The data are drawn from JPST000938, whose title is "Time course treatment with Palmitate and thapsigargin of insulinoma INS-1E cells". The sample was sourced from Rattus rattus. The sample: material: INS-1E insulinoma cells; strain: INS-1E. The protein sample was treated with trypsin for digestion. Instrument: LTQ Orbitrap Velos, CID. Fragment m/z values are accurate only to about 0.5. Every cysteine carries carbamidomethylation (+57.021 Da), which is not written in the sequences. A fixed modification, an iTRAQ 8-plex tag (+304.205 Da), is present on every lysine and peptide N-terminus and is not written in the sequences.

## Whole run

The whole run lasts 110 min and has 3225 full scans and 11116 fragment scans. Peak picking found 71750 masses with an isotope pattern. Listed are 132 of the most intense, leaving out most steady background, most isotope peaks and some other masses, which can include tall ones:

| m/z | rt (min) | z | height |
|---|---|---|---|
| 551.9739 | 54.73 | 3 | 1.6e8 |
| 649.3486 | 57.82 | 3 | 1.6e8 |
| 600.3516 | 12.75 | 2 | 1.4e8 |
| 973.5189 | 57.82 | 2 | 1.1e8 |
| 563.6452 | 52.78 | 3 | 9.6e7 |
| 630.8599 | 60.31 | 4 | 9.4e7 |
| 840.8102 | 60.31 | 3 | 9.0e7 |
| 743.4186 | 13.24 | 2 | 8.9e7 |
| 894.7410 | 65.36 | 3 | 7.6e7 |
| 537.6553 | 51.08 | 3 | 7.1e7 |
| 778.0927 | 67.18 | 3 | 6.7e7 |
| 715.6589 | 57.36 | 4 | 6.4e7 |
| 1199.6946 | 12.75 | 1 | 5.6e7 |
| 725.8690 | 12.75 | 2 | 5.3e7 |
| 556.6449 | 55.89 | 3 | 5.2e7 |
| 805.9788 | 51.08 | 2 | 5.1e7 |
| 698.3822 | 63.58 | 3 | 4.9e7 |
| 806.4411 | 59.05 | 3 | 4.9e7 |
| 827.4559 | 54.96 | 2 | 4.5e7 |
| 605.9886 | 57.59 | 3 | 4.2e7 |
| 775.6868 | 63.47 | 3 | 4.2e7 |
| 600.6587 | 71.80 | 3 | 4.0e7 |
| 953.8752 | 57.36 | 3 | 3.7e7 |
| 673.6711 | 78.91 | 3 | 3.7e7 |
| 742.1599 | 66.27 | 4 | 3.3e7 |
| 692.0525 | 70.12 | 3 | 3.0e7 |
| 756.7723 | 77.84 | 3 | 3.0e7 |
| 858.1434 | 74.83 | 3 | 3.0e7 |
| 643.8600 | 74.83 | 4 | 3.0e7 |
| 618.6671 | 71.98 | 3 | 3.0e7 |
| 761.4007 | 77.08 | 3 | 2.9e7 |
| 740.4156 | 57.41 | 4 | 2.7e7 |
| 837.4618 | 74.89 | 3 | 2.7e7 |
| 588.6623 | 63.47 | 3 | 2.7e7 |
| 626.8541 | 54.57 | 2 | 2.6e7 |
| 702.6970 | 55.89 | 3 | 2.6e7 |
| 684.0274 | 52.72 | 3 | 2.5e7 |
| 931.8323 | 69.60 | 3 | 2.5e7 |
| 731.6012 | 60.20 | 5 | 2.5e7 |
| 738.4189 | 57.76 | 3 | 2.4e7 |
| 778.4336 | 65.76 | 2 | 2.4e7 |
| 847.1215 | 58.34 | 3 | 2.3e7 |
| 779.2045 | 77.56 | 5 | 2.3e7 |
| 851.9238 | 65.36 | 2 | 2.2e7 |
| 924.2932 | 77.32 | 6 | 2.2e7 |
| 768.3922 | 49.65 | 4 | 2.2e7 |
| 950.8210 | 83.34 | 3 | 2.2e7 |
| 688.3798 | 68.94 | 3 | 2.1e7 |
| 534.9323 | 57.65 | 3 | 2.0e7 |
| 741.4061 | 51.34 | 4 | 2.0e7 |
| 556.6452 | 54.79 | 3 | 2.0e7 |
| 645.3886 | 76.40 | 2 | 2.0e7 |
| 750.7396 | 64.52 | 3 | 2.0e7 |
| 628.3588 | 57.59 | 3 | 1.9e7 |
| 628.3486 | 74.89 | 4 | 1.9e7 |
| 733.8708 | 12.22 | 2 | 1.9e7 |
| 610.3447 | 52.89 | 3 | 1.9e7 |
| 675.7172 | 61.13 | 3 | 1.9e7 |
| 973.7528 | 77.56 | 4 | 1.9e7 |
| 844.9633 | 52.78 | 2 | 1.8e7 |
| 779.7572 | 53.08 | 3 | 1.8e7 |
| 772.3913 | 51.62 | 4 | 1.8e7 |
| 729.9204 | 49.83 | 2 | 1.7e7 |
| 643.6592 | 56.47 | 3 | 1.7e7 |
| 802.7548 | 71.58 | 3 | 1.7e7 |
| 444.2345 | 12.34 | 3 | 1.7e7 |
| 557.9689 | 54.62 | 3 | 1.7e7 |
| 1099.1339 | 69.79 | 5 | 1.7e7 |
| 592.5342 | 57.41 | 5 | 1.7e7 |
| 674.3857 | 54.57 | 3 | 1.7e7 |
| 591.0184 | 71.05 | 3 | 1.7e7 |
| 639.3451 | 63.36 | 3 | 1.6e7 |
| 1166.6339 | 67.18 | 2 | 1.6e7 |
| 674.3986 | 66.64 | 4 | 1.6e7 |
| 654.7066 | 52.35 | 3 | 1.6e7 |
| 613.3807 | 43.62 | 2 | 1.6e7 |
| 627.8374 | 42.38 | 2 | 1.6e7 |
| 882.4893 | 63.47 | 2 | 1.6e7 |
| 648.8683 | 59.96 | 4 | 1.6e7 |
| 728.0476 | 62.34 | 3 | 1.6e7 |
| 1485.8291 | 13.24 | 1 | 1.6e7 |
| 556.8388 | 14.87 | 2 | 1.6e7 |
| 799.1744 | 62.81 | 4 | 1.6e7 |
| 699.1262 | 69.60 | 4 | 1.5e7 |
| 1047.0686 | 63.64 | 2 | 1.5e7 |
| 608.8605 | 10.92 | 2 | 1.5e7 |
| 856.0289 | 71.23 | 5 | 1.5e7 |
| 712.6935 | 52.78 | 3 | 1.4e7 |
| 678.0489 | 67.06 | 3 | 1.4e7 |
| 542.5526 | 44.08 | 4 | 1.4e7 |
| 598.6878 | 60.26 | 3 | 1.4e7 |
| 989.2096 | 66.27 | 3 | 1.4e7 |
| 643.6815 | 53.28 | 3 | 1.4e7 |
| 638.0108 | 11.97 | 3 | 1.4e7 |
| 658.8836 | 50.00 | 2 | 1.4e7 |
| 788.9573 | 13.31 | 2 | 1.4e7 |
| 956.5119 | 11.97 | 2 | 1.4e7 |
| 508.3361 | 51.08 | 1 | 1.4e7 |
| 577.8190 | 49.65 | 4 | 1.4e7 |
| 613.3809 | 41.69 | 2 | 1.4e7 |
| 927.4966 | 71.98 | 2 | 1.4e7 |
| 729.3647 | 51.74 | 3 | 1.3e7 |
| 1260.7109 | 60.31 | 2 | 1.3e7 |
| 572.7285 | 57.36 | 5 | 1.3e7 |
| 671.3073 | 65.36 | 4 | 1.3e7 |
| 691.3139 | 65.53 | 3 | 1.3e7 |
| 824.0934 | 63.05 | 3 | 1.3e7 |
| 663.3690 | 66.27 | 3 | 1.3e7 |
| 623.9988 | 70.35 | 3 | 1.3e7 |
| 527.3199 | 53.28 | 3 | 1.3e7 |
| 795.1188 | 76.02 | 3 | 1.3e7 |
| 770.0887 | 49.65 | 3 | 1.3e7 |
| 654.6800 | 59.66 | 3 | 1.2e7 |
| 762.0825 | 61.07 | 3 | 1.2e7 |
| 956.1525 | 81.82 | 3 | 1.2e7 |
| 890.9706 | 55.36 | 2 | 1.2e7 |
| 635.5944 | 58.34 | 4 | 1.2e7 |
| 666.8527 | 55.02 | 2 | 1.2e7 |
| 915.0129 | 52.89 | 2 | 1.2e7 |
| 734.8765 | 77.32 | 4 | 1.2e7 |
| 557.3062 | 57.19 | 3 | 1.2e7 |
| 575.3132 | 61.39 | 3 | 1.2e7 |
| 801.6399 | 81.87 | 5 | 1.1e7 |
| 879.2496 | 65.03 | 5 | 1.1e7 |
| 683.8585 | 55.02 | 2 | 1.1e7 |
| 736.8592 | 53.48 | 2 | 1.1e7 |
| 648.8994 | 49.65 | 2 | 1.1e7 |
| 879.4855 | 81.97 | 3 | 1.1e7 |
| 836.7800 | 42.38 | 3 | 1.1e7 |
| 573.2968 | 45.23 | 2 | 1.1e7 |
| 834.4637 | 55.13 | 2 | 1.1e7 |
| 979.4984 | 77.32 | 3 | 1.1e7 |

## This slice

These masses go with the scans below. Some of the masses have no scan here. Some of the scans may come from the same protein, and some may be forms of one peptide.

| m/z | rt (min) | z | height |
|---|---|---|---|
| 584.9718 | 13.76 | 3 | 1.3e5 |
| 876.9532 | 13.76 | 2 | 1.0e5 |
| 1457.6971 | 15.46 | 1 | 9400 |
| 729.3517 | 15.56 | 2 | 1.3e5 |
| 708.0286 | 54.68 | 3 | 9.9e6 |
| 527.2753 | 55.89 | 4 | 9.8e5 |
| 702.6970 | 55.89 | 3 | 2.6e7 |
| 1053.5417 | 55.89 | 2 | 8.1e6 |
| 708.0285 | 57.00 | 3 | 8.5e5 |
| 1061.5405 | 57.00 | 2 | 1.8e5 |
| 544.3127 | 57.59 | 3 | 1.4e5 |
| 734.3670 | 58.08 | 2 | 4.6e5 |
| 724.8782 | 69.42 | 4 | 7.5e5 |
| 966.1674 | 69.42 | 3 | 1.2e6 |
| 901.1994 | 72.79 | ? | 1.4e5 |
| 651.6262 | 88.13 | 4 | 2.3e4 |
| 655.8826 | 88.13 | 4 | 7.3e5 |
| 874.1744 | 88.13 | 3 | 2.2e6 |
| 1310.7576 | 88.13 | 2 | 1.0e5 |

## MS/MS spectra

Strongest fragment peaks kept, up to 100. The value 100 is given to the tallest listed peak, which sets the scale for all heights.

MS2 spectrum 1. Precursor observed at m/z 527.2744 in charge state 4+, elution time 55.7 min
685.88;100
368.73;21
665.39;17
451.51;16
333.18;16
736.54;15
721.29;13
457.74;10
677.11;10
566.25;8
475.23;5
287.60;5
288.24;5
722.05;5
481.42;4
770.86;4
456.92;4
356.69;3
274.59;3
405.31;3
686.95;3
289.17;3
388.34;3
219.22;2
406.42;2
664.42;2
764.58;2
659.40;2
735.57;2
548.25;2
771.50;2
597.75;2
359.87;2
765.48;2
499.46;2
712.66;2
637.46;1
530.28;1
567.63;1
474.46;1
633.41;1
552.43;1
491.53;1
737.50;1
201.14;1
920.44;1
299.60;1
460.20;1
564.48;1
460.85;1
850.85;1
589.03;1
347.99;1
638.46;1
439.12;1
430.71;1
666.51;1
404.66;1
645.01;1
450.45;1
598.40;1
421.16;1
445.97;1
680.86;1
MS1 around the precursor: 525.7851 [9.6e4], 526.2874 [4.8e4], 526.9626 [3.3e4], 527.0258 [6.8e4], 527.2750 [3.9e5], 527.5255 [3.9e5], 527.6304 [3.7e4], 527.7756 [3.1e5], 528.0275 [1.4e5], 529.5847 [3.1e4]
Fragment ions: 368.73 b4++, 451.51 y1, 456.92 y5++, 566.25 b2, 665.39 b3, 666.51 b3 isotope, 677.11 y9-H2O++, 685.88 y9++, 721.29 y10++, 736.54 b4, 737.50 b4 isotope
Assignment: TCVAPDVFAENM[+15.9949]K (secure, 99%)

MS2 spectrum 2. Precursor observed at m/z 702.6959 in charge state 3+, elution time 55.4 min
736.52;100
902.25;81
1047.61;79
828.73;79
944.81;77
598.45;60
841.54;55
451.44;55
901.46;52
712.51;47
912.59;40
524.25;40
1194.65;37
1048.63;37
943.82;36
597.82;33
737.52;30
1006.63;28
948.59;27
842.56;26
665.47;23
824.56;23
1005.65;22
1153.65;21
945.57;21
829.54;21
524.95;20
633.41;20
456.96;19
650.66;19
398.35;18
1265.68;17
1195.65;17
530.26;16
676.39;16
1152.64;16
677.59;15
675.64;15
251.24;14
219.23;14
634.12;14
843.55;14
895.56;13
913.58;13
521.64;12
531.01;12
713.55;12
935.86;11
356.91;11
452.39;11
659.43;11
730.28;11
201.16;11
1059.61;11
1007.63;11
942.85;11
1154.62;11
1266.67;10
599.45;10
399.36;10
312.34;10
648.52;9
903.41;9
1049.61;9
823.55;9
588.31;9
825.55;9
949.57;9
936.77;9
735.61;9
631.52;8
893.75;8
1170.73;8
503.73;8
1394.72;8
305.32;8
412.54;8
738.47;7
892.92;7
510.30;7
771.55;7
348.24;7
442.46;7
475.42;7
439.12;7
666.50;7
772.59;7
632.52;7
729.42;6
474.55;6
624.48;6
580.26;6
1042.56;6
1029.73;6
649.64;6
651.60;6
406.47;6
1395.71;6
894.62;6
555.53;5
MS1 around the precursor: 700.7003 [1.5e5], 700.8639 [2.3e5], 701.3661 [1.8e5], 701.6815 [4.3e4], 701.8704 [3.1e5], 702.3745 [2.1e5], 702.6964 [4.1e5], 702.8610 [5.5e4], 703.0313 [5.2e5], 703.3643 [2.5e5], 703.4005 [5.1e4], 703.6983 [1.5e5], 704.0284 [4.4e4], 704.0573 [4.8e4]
The same neutral mass as scan 1, at another charge and at about the same time. The peaks in common include scan 1's b3, b4, y1 and y5++.
Fragment ions: 356.91 y3++, 406.47 b1, 451.44 y1, 452.39 y1 isotope, 456.96 y5++, 524.25 b7++, 530.26 y6++, 597.82 b8++, 598.45 y2, 599.45 y2 isotope, 624.48 b9-H2O++, 633.41 b9++, 665.47 b3, 666.50 b3 isotope, 712.51 y3, 713.55 y3 isotope, 736.52 b4, 737.52 b4 isotope, 823.55 y4-H2O, 824.56 y4-NH3, 825.55 y4-NH3 isotope, 828.73 b12++, 841.54 y4, 842.56 y4 isotope, 895.56 y5-NH3, 912.59 y5, 913.58 y5 isotope, 948.59 b6, 949.57 b6 isotope, 1029.73 b7-H2O, 1042.56 y6-NH3, 1047.61 b7, 1048.63 b7 isotope, 1059.61 y6, 1194.65 b8, 1195.65 b8 isotope, 1265.68 b9, 1266.67 b9 isotope, 1394.72 b10, 1395.71 b10 isotope
Assignment: TCVAPDVFAENM[+15.9949]K (secure, 99%)

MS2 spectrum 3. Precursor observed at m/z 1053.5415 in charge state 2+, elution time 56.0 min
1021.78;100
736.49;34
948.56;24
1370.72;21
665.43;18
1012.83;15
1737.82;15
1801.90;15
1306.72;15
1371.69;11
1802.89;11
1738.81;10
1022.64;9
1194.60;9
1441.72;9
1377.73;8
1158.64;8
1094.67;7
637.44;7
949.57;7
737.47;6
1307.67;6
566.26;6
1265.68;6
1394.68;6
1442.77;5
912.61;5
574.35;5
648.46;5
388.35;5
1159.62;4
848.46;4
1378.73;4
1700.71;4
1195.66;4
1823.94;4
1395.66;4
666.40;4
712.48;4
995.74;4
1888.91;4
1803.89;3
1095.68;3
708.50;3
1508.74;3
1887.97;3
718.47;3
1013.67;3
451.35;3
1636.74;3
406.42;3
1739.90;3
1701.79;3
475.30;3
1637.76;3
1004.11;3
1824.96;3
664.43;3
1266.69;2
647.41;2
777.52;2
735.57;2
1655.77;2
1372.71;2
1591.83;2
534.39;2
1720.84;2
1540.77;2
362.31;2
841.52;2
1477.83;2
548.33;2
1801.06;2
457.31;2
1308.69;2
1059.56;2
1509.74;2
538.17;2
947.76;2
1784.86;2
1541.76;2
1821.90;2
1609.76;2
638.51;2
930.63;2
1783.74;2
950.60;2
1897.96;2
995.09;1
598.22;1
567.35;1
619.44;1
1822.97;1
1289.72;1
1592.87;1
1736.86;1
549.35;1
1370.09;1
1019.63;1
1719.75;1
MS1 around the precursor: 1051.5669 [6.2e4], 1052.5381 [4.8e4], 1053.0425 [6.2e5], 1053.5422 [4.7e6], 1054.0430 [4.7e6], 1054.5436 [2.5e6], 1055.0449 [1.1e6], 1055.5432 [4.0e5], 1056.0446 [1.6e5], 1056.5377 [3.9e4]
The same neutral mass as scan 1, in a different charge state and at about the same time. The peaks in common include scan 1's b2, b3, b4 and y1.
Fragment ions: 406.42 b1, 451.35 y1, 548.33 b2-H2O, 566.26 b2, 567.35 b2 isotope, 647.41 b3-H2O, 665.43 b3, 666.40 b3 isotope, 708.50 a4, 712.48 y3, 718.47 b4-H2O, 736.49 b4, 737.47 b4 isotope, 841.52 y4, 912.61 y5, 948.56 b6, 949.57 b6 isotope, 1158.64 y7, 1159.62 y7 isotope, 1194.60 b8, 1195.66 b8 isotope, 1265.68 b9, 1266.69 b9 isotope, 1370.72 y9, 1371.69 y9 isotope, 1377.73 b10-NH3, 1378.73 b10-NH3 isotope, 1394.68 b10, 1395.66 b10 isotope, 1441.72 y10, 1442.77 y10 isotope, 1508.74 b11, 1509.74 b11 isotope, 1540.77 y11, 1541.76 y11 isotope, 1655.77 b12
Assignment: TCVAPDVFAENM[+15.9949]K (secure, 99%)

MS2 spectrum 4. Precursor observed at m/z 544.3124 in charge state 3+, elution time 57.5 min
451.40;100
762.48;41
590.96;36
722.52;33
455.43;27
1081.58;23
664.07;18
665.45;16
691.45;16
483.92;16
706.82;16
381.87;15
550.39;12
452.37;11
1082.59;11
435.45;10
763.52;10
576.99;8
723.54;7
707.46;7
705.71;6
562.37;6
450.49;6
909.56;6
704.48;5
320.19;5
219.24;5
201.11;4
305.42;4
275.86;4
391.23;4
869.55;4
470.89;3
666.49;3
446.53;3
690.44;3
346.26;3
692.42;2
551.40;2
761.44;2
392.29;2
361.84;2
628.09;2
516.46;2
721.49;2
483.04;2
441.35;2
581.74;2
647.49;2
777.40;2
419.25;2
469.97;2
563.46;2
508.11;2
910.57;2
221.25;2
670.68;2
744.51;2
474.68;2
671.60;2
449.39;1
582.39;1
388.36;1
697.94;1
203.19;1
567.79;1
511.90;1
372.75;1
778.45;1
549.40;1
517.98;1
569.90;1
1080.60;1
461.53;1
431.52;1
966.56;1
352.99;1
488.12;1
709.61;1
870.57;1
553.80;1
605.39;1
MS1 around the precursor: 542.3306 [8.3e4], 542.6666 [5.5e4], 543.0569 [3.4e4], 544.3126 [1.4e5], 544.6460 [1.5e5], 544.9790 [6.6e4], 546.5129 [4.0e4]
Fragment ions: 275.86 y2++, 361.84 y4++, 381.87 b5++, 435.45 y5++, 451.40 y1, 452.37 y1 isotope, 455.43 b6++, 470.89 y6++, 483.92 b7++, 550.39 y2, 551.40 y2 isotope, 562.37 b3, 563.46 b3 isotope, 590.96 b9++, 665.45 y3, 666.49 y3 isotope, 691.45 b4, 692.42 b4 isotope, 704.48 y4-H2O, 722.52 y4, 723.54 y4 isotope, 762.48 b5, 763.52 b5 isotope, 869.55 y5, 870.57 y5 isotope, 909.56 b6, 910.57 b6 isotope, 1081.58 b8, 1082.59 b8 isotope
Assignment: SGLEAFGDVK (secure, 99%)

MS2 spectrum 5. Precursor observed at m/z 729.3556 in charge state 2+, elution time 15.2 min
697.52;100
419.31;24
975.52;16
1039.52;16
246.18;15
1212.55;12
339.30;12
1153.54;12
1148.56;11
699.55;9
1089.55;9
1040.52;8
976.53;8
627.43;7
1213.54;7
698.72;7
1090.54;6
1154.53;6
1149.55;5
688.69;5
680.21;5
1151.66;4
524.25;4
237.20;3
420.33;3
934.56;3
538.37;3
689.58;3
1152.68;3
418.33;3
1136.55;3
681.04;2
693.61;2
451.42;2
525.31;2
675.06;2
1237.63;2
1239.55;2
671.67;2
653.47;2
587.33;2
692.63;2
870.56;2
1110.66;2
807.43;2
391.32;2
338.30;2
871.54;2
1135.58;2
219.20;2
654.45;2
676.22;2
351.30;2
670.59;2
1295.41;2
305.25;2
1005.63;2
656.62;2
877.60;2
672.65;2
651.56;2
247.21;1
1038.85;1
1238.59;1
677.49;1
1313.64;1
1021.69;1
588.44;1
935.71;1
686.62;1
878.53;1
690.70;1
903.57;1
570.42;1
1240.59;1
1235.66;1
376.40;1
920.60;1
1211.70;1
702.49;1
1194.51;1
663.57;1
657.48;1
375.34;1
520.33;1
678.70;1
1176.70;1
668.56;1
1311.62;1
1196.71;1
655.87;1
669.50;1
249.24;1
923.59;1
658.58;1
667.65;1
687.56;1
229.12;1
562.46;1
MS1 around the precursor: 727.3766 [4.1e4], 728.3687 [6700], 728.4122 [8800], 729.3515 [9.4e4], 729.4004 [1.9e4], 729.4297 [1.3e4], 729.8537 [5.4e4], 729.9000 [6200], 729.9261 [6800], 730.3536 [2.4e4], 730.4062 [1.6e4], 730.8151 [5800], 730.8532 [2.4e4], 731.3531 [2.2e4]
Fragment ions: 246.18 y2, 419.31 b1, 420.33 b1 isotope, 524.25 y4, 587.33 b3, 934.56 b6, 935.71 b6 isotope, 1039.52 y9, 1040.52 y9 isotope, 1212.55 b8, 1213.54 b8 isotope
Assignment: NPAM[+15.9949]AEYDAR (probable, 95%)

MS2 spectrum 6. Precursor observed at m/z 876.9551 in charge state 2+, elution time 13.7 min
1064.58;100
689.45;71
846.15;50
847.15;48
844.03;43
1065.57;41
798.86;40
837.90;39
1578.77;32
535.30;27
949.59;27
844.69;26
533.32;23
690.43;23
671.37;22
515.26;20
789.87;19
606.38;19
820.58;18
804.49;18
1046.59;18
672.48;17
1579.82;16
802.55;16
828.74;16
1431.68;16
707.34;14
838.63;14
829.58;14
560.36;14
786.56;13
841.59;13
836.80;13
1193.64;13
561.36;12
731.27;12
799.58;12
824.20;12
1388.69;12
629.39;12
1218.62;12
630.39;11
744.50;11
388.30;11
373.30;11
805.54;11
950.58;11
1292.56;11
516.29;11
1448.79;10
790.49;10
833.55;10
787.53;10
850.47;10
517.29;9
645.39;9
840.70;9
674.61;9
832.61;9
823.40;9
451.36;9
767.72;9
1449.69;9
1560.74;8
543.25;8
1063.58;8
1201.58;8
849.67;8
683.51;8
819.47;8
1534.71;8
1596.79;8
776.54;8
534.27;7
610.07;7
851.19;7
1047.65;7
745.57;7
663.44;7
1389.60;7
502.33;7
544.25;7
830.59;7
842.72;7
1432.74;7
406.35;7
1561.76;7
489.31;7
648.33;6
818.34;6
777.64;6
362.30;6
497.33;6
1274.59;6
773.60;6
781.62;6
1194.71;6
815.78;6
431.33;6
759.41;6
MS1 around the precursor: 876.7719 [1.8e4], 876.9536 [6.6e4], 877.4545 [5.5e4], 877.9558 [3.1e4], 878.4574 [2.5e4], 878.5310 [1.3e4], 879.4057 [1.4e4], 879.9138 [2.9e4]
Fragment ions: 406.35 b1, 535.30 b2, 560.36 y4, 606.38 b3, 610.07 y10++, 671.37 y5-H2O, 674.61 y11++, 689.45 y5, 690.43 y5 isotope, 707.34 b4, 802.55 b5-H2O, 804.49 y6, 805.54 y6 isotope, 820.58 b5, 949.59 b6, 950.58 b6 isotope, 1046.59 y8, 1047.65 y8 isotope, 1064.58 b7, 1065.57 b7 isotope, 1193.64 b8, 1194.71 b8 isotope, 1218.62 y10, 1560.74 b11-H2O, 1578.77 b11, 1579.82 b11 isotope
Assignment: TEATLEDEQTRR (secure, 99%)

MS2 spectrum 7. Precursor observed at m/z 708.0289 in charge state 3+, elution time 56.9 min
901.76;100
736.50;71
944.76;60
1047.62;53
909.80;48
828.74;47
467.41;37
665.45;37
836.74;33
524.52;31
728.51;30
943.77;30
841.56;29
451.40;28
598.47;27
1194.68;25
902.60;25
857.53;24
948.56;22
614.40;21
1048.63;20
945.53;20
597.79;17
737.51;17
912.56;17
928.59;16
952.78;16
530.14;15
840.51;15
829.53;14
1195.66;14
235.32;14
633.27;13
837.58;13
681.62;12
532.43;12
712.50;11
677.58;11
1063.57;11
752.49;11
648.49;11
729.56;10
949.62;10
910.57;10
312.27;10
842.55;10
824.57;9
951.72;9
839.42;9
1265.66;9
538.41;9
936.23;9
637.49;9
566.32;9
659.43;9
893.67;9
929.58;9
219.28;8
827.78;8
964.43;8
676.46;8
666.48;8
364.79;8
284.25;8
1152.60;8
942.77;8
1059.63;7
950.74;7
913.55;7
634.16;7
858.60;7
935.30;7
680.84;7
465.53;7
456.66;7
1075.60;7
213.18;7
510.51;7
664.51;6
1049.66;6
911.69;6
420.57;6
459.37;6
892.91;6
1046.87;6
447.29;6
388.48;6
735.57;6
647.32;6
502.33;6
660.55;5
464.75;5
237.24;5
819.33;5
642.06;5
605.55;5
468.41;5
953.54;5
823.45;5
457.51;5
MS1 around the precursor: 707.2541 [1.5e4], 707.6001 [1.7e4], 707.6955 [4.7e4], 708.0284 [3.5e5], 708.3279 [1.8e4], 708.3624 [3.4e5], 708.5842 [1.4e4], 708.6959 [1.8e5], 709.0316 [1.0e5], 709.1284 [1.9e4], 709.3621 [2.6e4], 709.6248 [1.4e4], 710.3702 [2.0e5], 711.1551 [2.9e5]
Relative to scan 1, this peptide measures about 16.00 Da heavier. Shared peaks include that scan's b2, b3, b4 and y1.
Fragment ions: 364.79 y3++, 451.40 y1, 524.52 b7++, 538.41 a2 or y6++, 566.32 b2, 597.79 b8++, 614.40 y2, 637.49 a3, 665.45 b3, 666.48 b3 isotope, 728.51 y3, 736.50 b4, 737.51 b4 isotope, 836.74 b12++, 840.51 y4-NH3, 857.53 y4, 858.60 y4 isotope, 928.59 y5, 929.58 y5 isotope, 948.56 b6, 949.62 b6 isotope, 1047.62 b7, 1048.63 b7 isotope, 1075.60 y6, 1194.68 b8, 1195.66 b8 isotope, 1265.66 b9
Assignment: TCVAPDVFAENM[+31.9898]K (probable, 90%)

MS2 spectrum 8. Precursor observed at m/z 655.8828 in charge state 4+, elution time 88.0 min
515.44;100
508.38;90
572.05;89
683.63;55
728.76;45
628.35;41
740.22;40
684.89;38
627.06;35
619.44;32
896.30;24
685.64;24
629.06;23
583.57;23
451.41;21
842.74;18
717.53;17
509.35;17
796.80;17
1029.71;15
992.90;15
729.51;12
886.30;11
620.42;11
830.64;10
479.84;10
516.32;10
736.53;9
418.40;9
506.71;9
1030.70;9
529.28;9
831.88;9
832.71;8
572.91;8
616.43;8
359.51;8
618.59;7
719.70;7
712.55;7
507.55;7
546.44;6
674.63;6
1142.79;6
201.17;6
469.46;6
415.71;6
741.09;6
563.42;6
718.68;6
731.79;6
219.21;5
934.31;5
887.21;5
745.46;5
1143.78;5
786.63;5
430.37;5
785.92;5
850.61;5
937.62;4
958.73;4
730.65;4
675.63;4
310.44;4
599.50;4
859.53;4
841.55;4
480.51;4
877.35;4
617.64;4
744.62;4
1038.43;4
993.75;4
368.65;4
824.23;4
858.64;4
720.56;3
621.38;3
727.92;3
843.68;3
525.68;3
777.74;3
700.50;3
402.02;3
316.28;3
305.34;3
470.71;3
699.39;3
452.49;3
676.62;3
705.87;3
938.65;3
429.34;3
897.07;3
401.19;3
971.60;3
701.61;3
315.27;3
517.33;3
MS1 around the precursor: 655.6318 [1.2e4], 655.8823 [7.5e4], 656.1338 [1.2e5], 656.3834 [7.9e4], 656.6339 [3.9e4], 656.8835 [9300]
Fragment ions: 418.40 b1, 451.41 y1, 452.49 y1 isotope, 479.84 b6++, 508.38 y2, 509.35 y2 isotope, 515.44 b7++, 546.44 b2, 572.05 b8++, 583.57 y8++, 619.44 b9-H2O++ or y3-H2O, 627.06 y9++, 628.35 b9++, 683.63 y10++, 684.89 b10++, 700.50 b4-NH3, 717.53 b4, 718.68 b4 isotope, 728.76 b11++, 736.53 y4, 740.22 y11++, 796.80 y12++, 830.64 b5, 842.74 b13++, 850.61 y5, 886.30 b14++, 896.30 y14++, 937.62 y6, 938.65 y6 isotope, 958.73 b6, 992.90 b16++, 1029.71 b7, 1030.70 b7 isotope, 1142.79 b8, 1143.78 b8 isotope
Assignment: LQNGLQALLISDLSNVEGK (secure, 99%)

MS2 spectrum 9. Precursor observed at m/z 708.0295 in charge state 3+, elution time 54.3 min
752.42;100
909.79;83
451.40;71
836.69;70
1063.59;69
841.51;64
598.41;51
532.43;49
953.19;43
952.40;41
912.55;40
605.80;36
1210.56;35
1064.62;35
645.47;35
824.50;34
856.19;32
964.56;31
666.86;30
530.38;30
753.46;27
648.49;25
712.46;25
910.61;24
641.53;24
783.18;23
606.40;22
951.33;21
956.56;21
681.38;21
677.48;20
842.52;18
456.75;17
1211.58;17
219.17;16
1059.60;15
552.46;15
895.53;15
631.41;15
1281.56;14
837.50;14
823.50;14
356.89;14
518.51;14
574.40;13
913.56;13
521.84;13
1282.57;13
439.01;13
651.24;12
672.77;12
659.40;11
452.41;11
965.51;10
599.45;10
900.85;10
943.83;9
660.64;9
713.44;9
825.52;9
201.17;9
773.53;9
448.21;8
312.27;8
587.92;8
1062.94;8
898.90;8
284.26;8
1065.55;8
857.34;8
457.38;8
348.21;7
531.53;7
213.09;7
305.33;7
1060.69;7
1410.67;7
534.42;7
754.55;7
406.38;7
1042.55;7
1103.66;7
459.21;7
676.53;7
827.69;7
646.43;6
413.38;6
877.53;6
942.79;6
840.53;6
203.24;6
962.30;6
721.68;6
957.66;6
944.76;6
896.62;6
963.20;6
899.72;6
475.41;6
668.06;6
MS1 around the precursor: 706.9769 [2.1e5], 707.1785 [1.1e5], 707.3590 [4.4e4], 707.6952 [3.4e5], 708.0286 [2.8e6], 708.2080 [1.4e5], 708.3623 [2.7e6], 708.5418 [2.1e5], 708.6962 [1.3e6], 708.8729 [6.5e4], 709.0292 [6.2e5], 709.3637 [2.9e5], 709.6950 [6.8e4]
Fragment ions: none
Assignment: not identified

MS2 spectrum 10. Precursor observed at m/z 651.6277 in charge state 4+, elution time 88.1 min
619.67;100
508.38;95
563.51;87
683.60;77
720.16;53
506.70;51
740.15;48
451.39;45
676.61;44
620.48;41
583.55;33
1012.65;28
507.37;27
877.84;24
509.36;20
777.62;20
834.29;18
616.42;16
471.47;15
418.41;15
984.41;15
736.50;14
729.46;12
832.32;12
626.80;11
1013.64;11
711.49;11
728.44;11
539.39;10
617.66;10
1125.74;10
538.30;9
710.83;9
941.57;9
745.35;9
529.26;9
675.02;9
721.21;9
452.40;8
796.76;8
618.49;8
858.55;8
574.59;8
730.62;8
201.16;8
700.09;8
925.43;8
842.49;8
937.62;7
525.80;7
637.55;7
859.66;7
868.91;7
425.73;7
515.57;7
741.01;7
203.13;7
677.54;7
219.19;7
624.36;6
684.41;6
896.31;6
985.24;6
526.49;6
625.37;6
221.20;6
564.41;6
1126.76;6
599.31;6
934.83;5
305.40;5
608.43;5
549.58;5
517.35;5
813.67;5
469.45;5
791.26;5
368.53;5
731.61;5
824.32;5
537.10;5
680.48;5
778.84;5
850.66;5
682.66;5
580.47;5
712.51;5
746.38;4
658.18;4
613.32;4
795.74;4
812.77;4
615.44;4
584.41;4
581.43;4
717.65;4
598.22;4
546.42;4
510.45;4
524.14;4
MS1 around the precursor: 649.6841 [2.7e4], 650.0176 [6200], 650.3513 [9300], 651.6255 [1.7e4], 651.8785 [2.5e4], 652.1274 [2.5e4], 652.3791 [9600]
Fragment ions: none
Assignment: none found

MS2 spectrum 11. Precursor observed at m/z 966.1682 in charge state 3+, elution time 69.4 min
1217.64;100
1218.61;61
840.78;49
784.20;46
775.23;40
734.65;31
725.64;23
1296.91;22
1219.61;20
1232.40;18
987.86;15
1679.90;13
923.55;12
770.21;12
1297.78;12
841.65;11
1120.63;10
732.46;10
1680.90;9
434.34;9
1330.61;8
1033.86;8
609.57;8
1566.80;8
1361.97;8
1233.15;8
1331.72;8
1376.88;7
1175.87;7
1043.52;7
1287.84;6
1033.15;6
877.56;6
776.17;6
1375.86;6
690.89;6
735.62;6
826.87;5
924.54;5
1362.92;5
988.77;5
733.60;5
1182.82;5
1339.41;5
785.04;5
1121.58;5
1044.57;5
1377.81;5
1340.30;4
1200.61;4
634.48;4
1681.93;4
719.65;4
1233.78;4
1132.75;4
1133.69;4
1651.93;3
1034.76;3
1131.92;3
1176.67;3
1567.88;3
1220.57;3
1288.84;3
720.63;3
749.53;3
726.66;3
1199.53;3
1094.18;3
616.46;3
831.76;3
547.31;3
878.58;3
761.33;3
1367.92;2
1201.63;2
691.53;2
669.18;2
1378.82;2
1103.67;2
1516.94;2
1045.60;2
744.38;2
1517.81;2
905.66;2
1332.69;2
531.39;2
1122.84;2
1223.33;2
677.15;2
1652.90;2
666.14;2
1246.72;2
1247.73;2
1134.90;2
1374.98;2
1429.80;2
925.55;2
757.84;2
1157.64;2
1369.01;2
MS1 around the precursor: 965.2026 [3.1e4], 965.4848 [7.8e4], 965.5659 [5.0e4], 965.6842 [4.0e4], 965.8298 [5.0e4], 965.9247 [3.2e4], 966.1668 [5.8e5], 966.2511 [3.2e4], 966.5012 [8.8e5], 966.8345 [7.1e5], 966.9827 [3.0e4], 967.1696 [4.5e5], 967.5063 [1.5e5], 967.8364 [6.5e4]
Fragment ions: 434.34 b1, 531.39 y4, 547.31 b2, 609.57 y10++, 616.46 b3-H2O, 725.64 b11-H2O++, 732.46 y5-NH3, 733.60 y5-NH3 isotope, 734.65 b11++, 775.23 b12-H2O++, 784.20 b12++, 840.78 b13++, 877.56 y6, 878.58 y6 isotope, 923.55 b6, 924.54 b6 isotope, 987.86 y17++, 1033.86 y8, 1034.76 y8 isotope, 1120.63 y9, 1121.58 y9 isotope, 1175.87 y21++, 1217.64 y10, 1218.61 y10 isotope, 1232.40 y22++, 1330.61 y11, 1331.72 y11 isotope, 1361.97 b22++, 1429.80 y12, 1516.94 y13, 1517.81 y13 isotope, 1566.80 b12, 1567.88 b12 isotope, 1679.90 b13, 1680.90 b13 isotope
Assignment: ELSSSDRSTLSVIPSGVQW[+31.9898]IQDR (probable, 85%)

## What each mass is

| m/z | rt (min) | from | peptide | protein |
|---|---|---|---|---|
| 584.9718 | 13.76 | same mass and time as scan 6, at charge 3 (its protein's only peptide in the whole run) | TEATLEDEQTRR | Rrbp1 (rests on one peptide) |
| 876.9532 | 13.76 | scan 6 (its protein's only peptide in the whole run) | TEATLEDEQTRR | Rrbp1 (rests on one peptide) |
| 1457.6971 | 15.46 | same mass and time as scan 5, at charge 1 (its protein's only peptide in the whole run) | NPAM[+15.9949]AEYDAR | Xiap (rests on one peptide) |
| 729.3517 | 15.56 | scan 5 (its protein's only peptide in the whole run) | NPAM[+15.9949]AEYDAR | Xiap (rests on one peptide) |
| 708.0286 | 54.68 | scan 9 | unknown | - |
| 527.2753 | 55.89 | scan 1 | TCVAPDVFAENM[+15.9949]K | Hmgcs1 |
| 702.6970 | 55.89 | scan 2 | TCVAPDVFAENM[+15.9949]K | Hmgcs1 |
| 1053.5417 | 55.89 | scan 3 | TCVAPDVFAENM[+15.9949]K | Hmgcs1 |
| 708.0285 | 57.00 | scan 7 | TCVAPDVFAENM[+31.9898]K | Hmgcs1 |
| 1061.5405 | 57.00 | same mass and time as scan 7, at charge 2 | TCVAPDVFAENM[+31.9898]K | Hmgcs1 |
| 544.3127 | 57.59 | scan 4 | SGLEAFGDVK | Hmgcs1 |
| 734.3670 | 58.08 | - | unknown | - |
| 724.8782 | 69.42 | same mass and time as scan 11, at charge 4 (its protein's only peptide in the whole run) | ELSSSDRSTLSVIPSGVQW[+31.9898]IQDR | Sqor (rests on one peptide) |
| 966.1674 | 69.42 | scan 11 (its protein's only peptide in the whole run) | ELSSSDRSTLSVIPSGVQW[+31.9898]IQDR | Sqor (rests on one peptide) |
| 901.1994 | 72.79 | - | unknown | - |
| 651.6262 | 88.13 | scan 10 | unknown | - |
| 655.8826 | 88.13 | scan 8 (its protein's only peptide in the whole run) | LQNGLQALLISDLSNVEGK | Nrdc (rests on one peptide) |
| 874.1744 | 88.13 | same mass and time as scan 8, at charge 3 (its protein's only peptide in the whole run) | LQNGLQALLISDLSNVEGK | Nrdc (rests on one peptide) |
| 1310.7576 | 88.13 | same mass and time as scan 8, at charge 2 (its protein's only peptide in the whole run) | LQNGLQALLISDLSNVEGK | Nrdc (rests on one peptide) |

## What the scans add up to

- Scans 1, 2, 3, 4 and 7: 2 peptides of Hydroxymethylglutaryl-CoA synthase, cytoplasmic (Hmgcs1, P17425, Rattus norvegicus). These scans cover residues 296-305 and 416-428 of its 520 residues.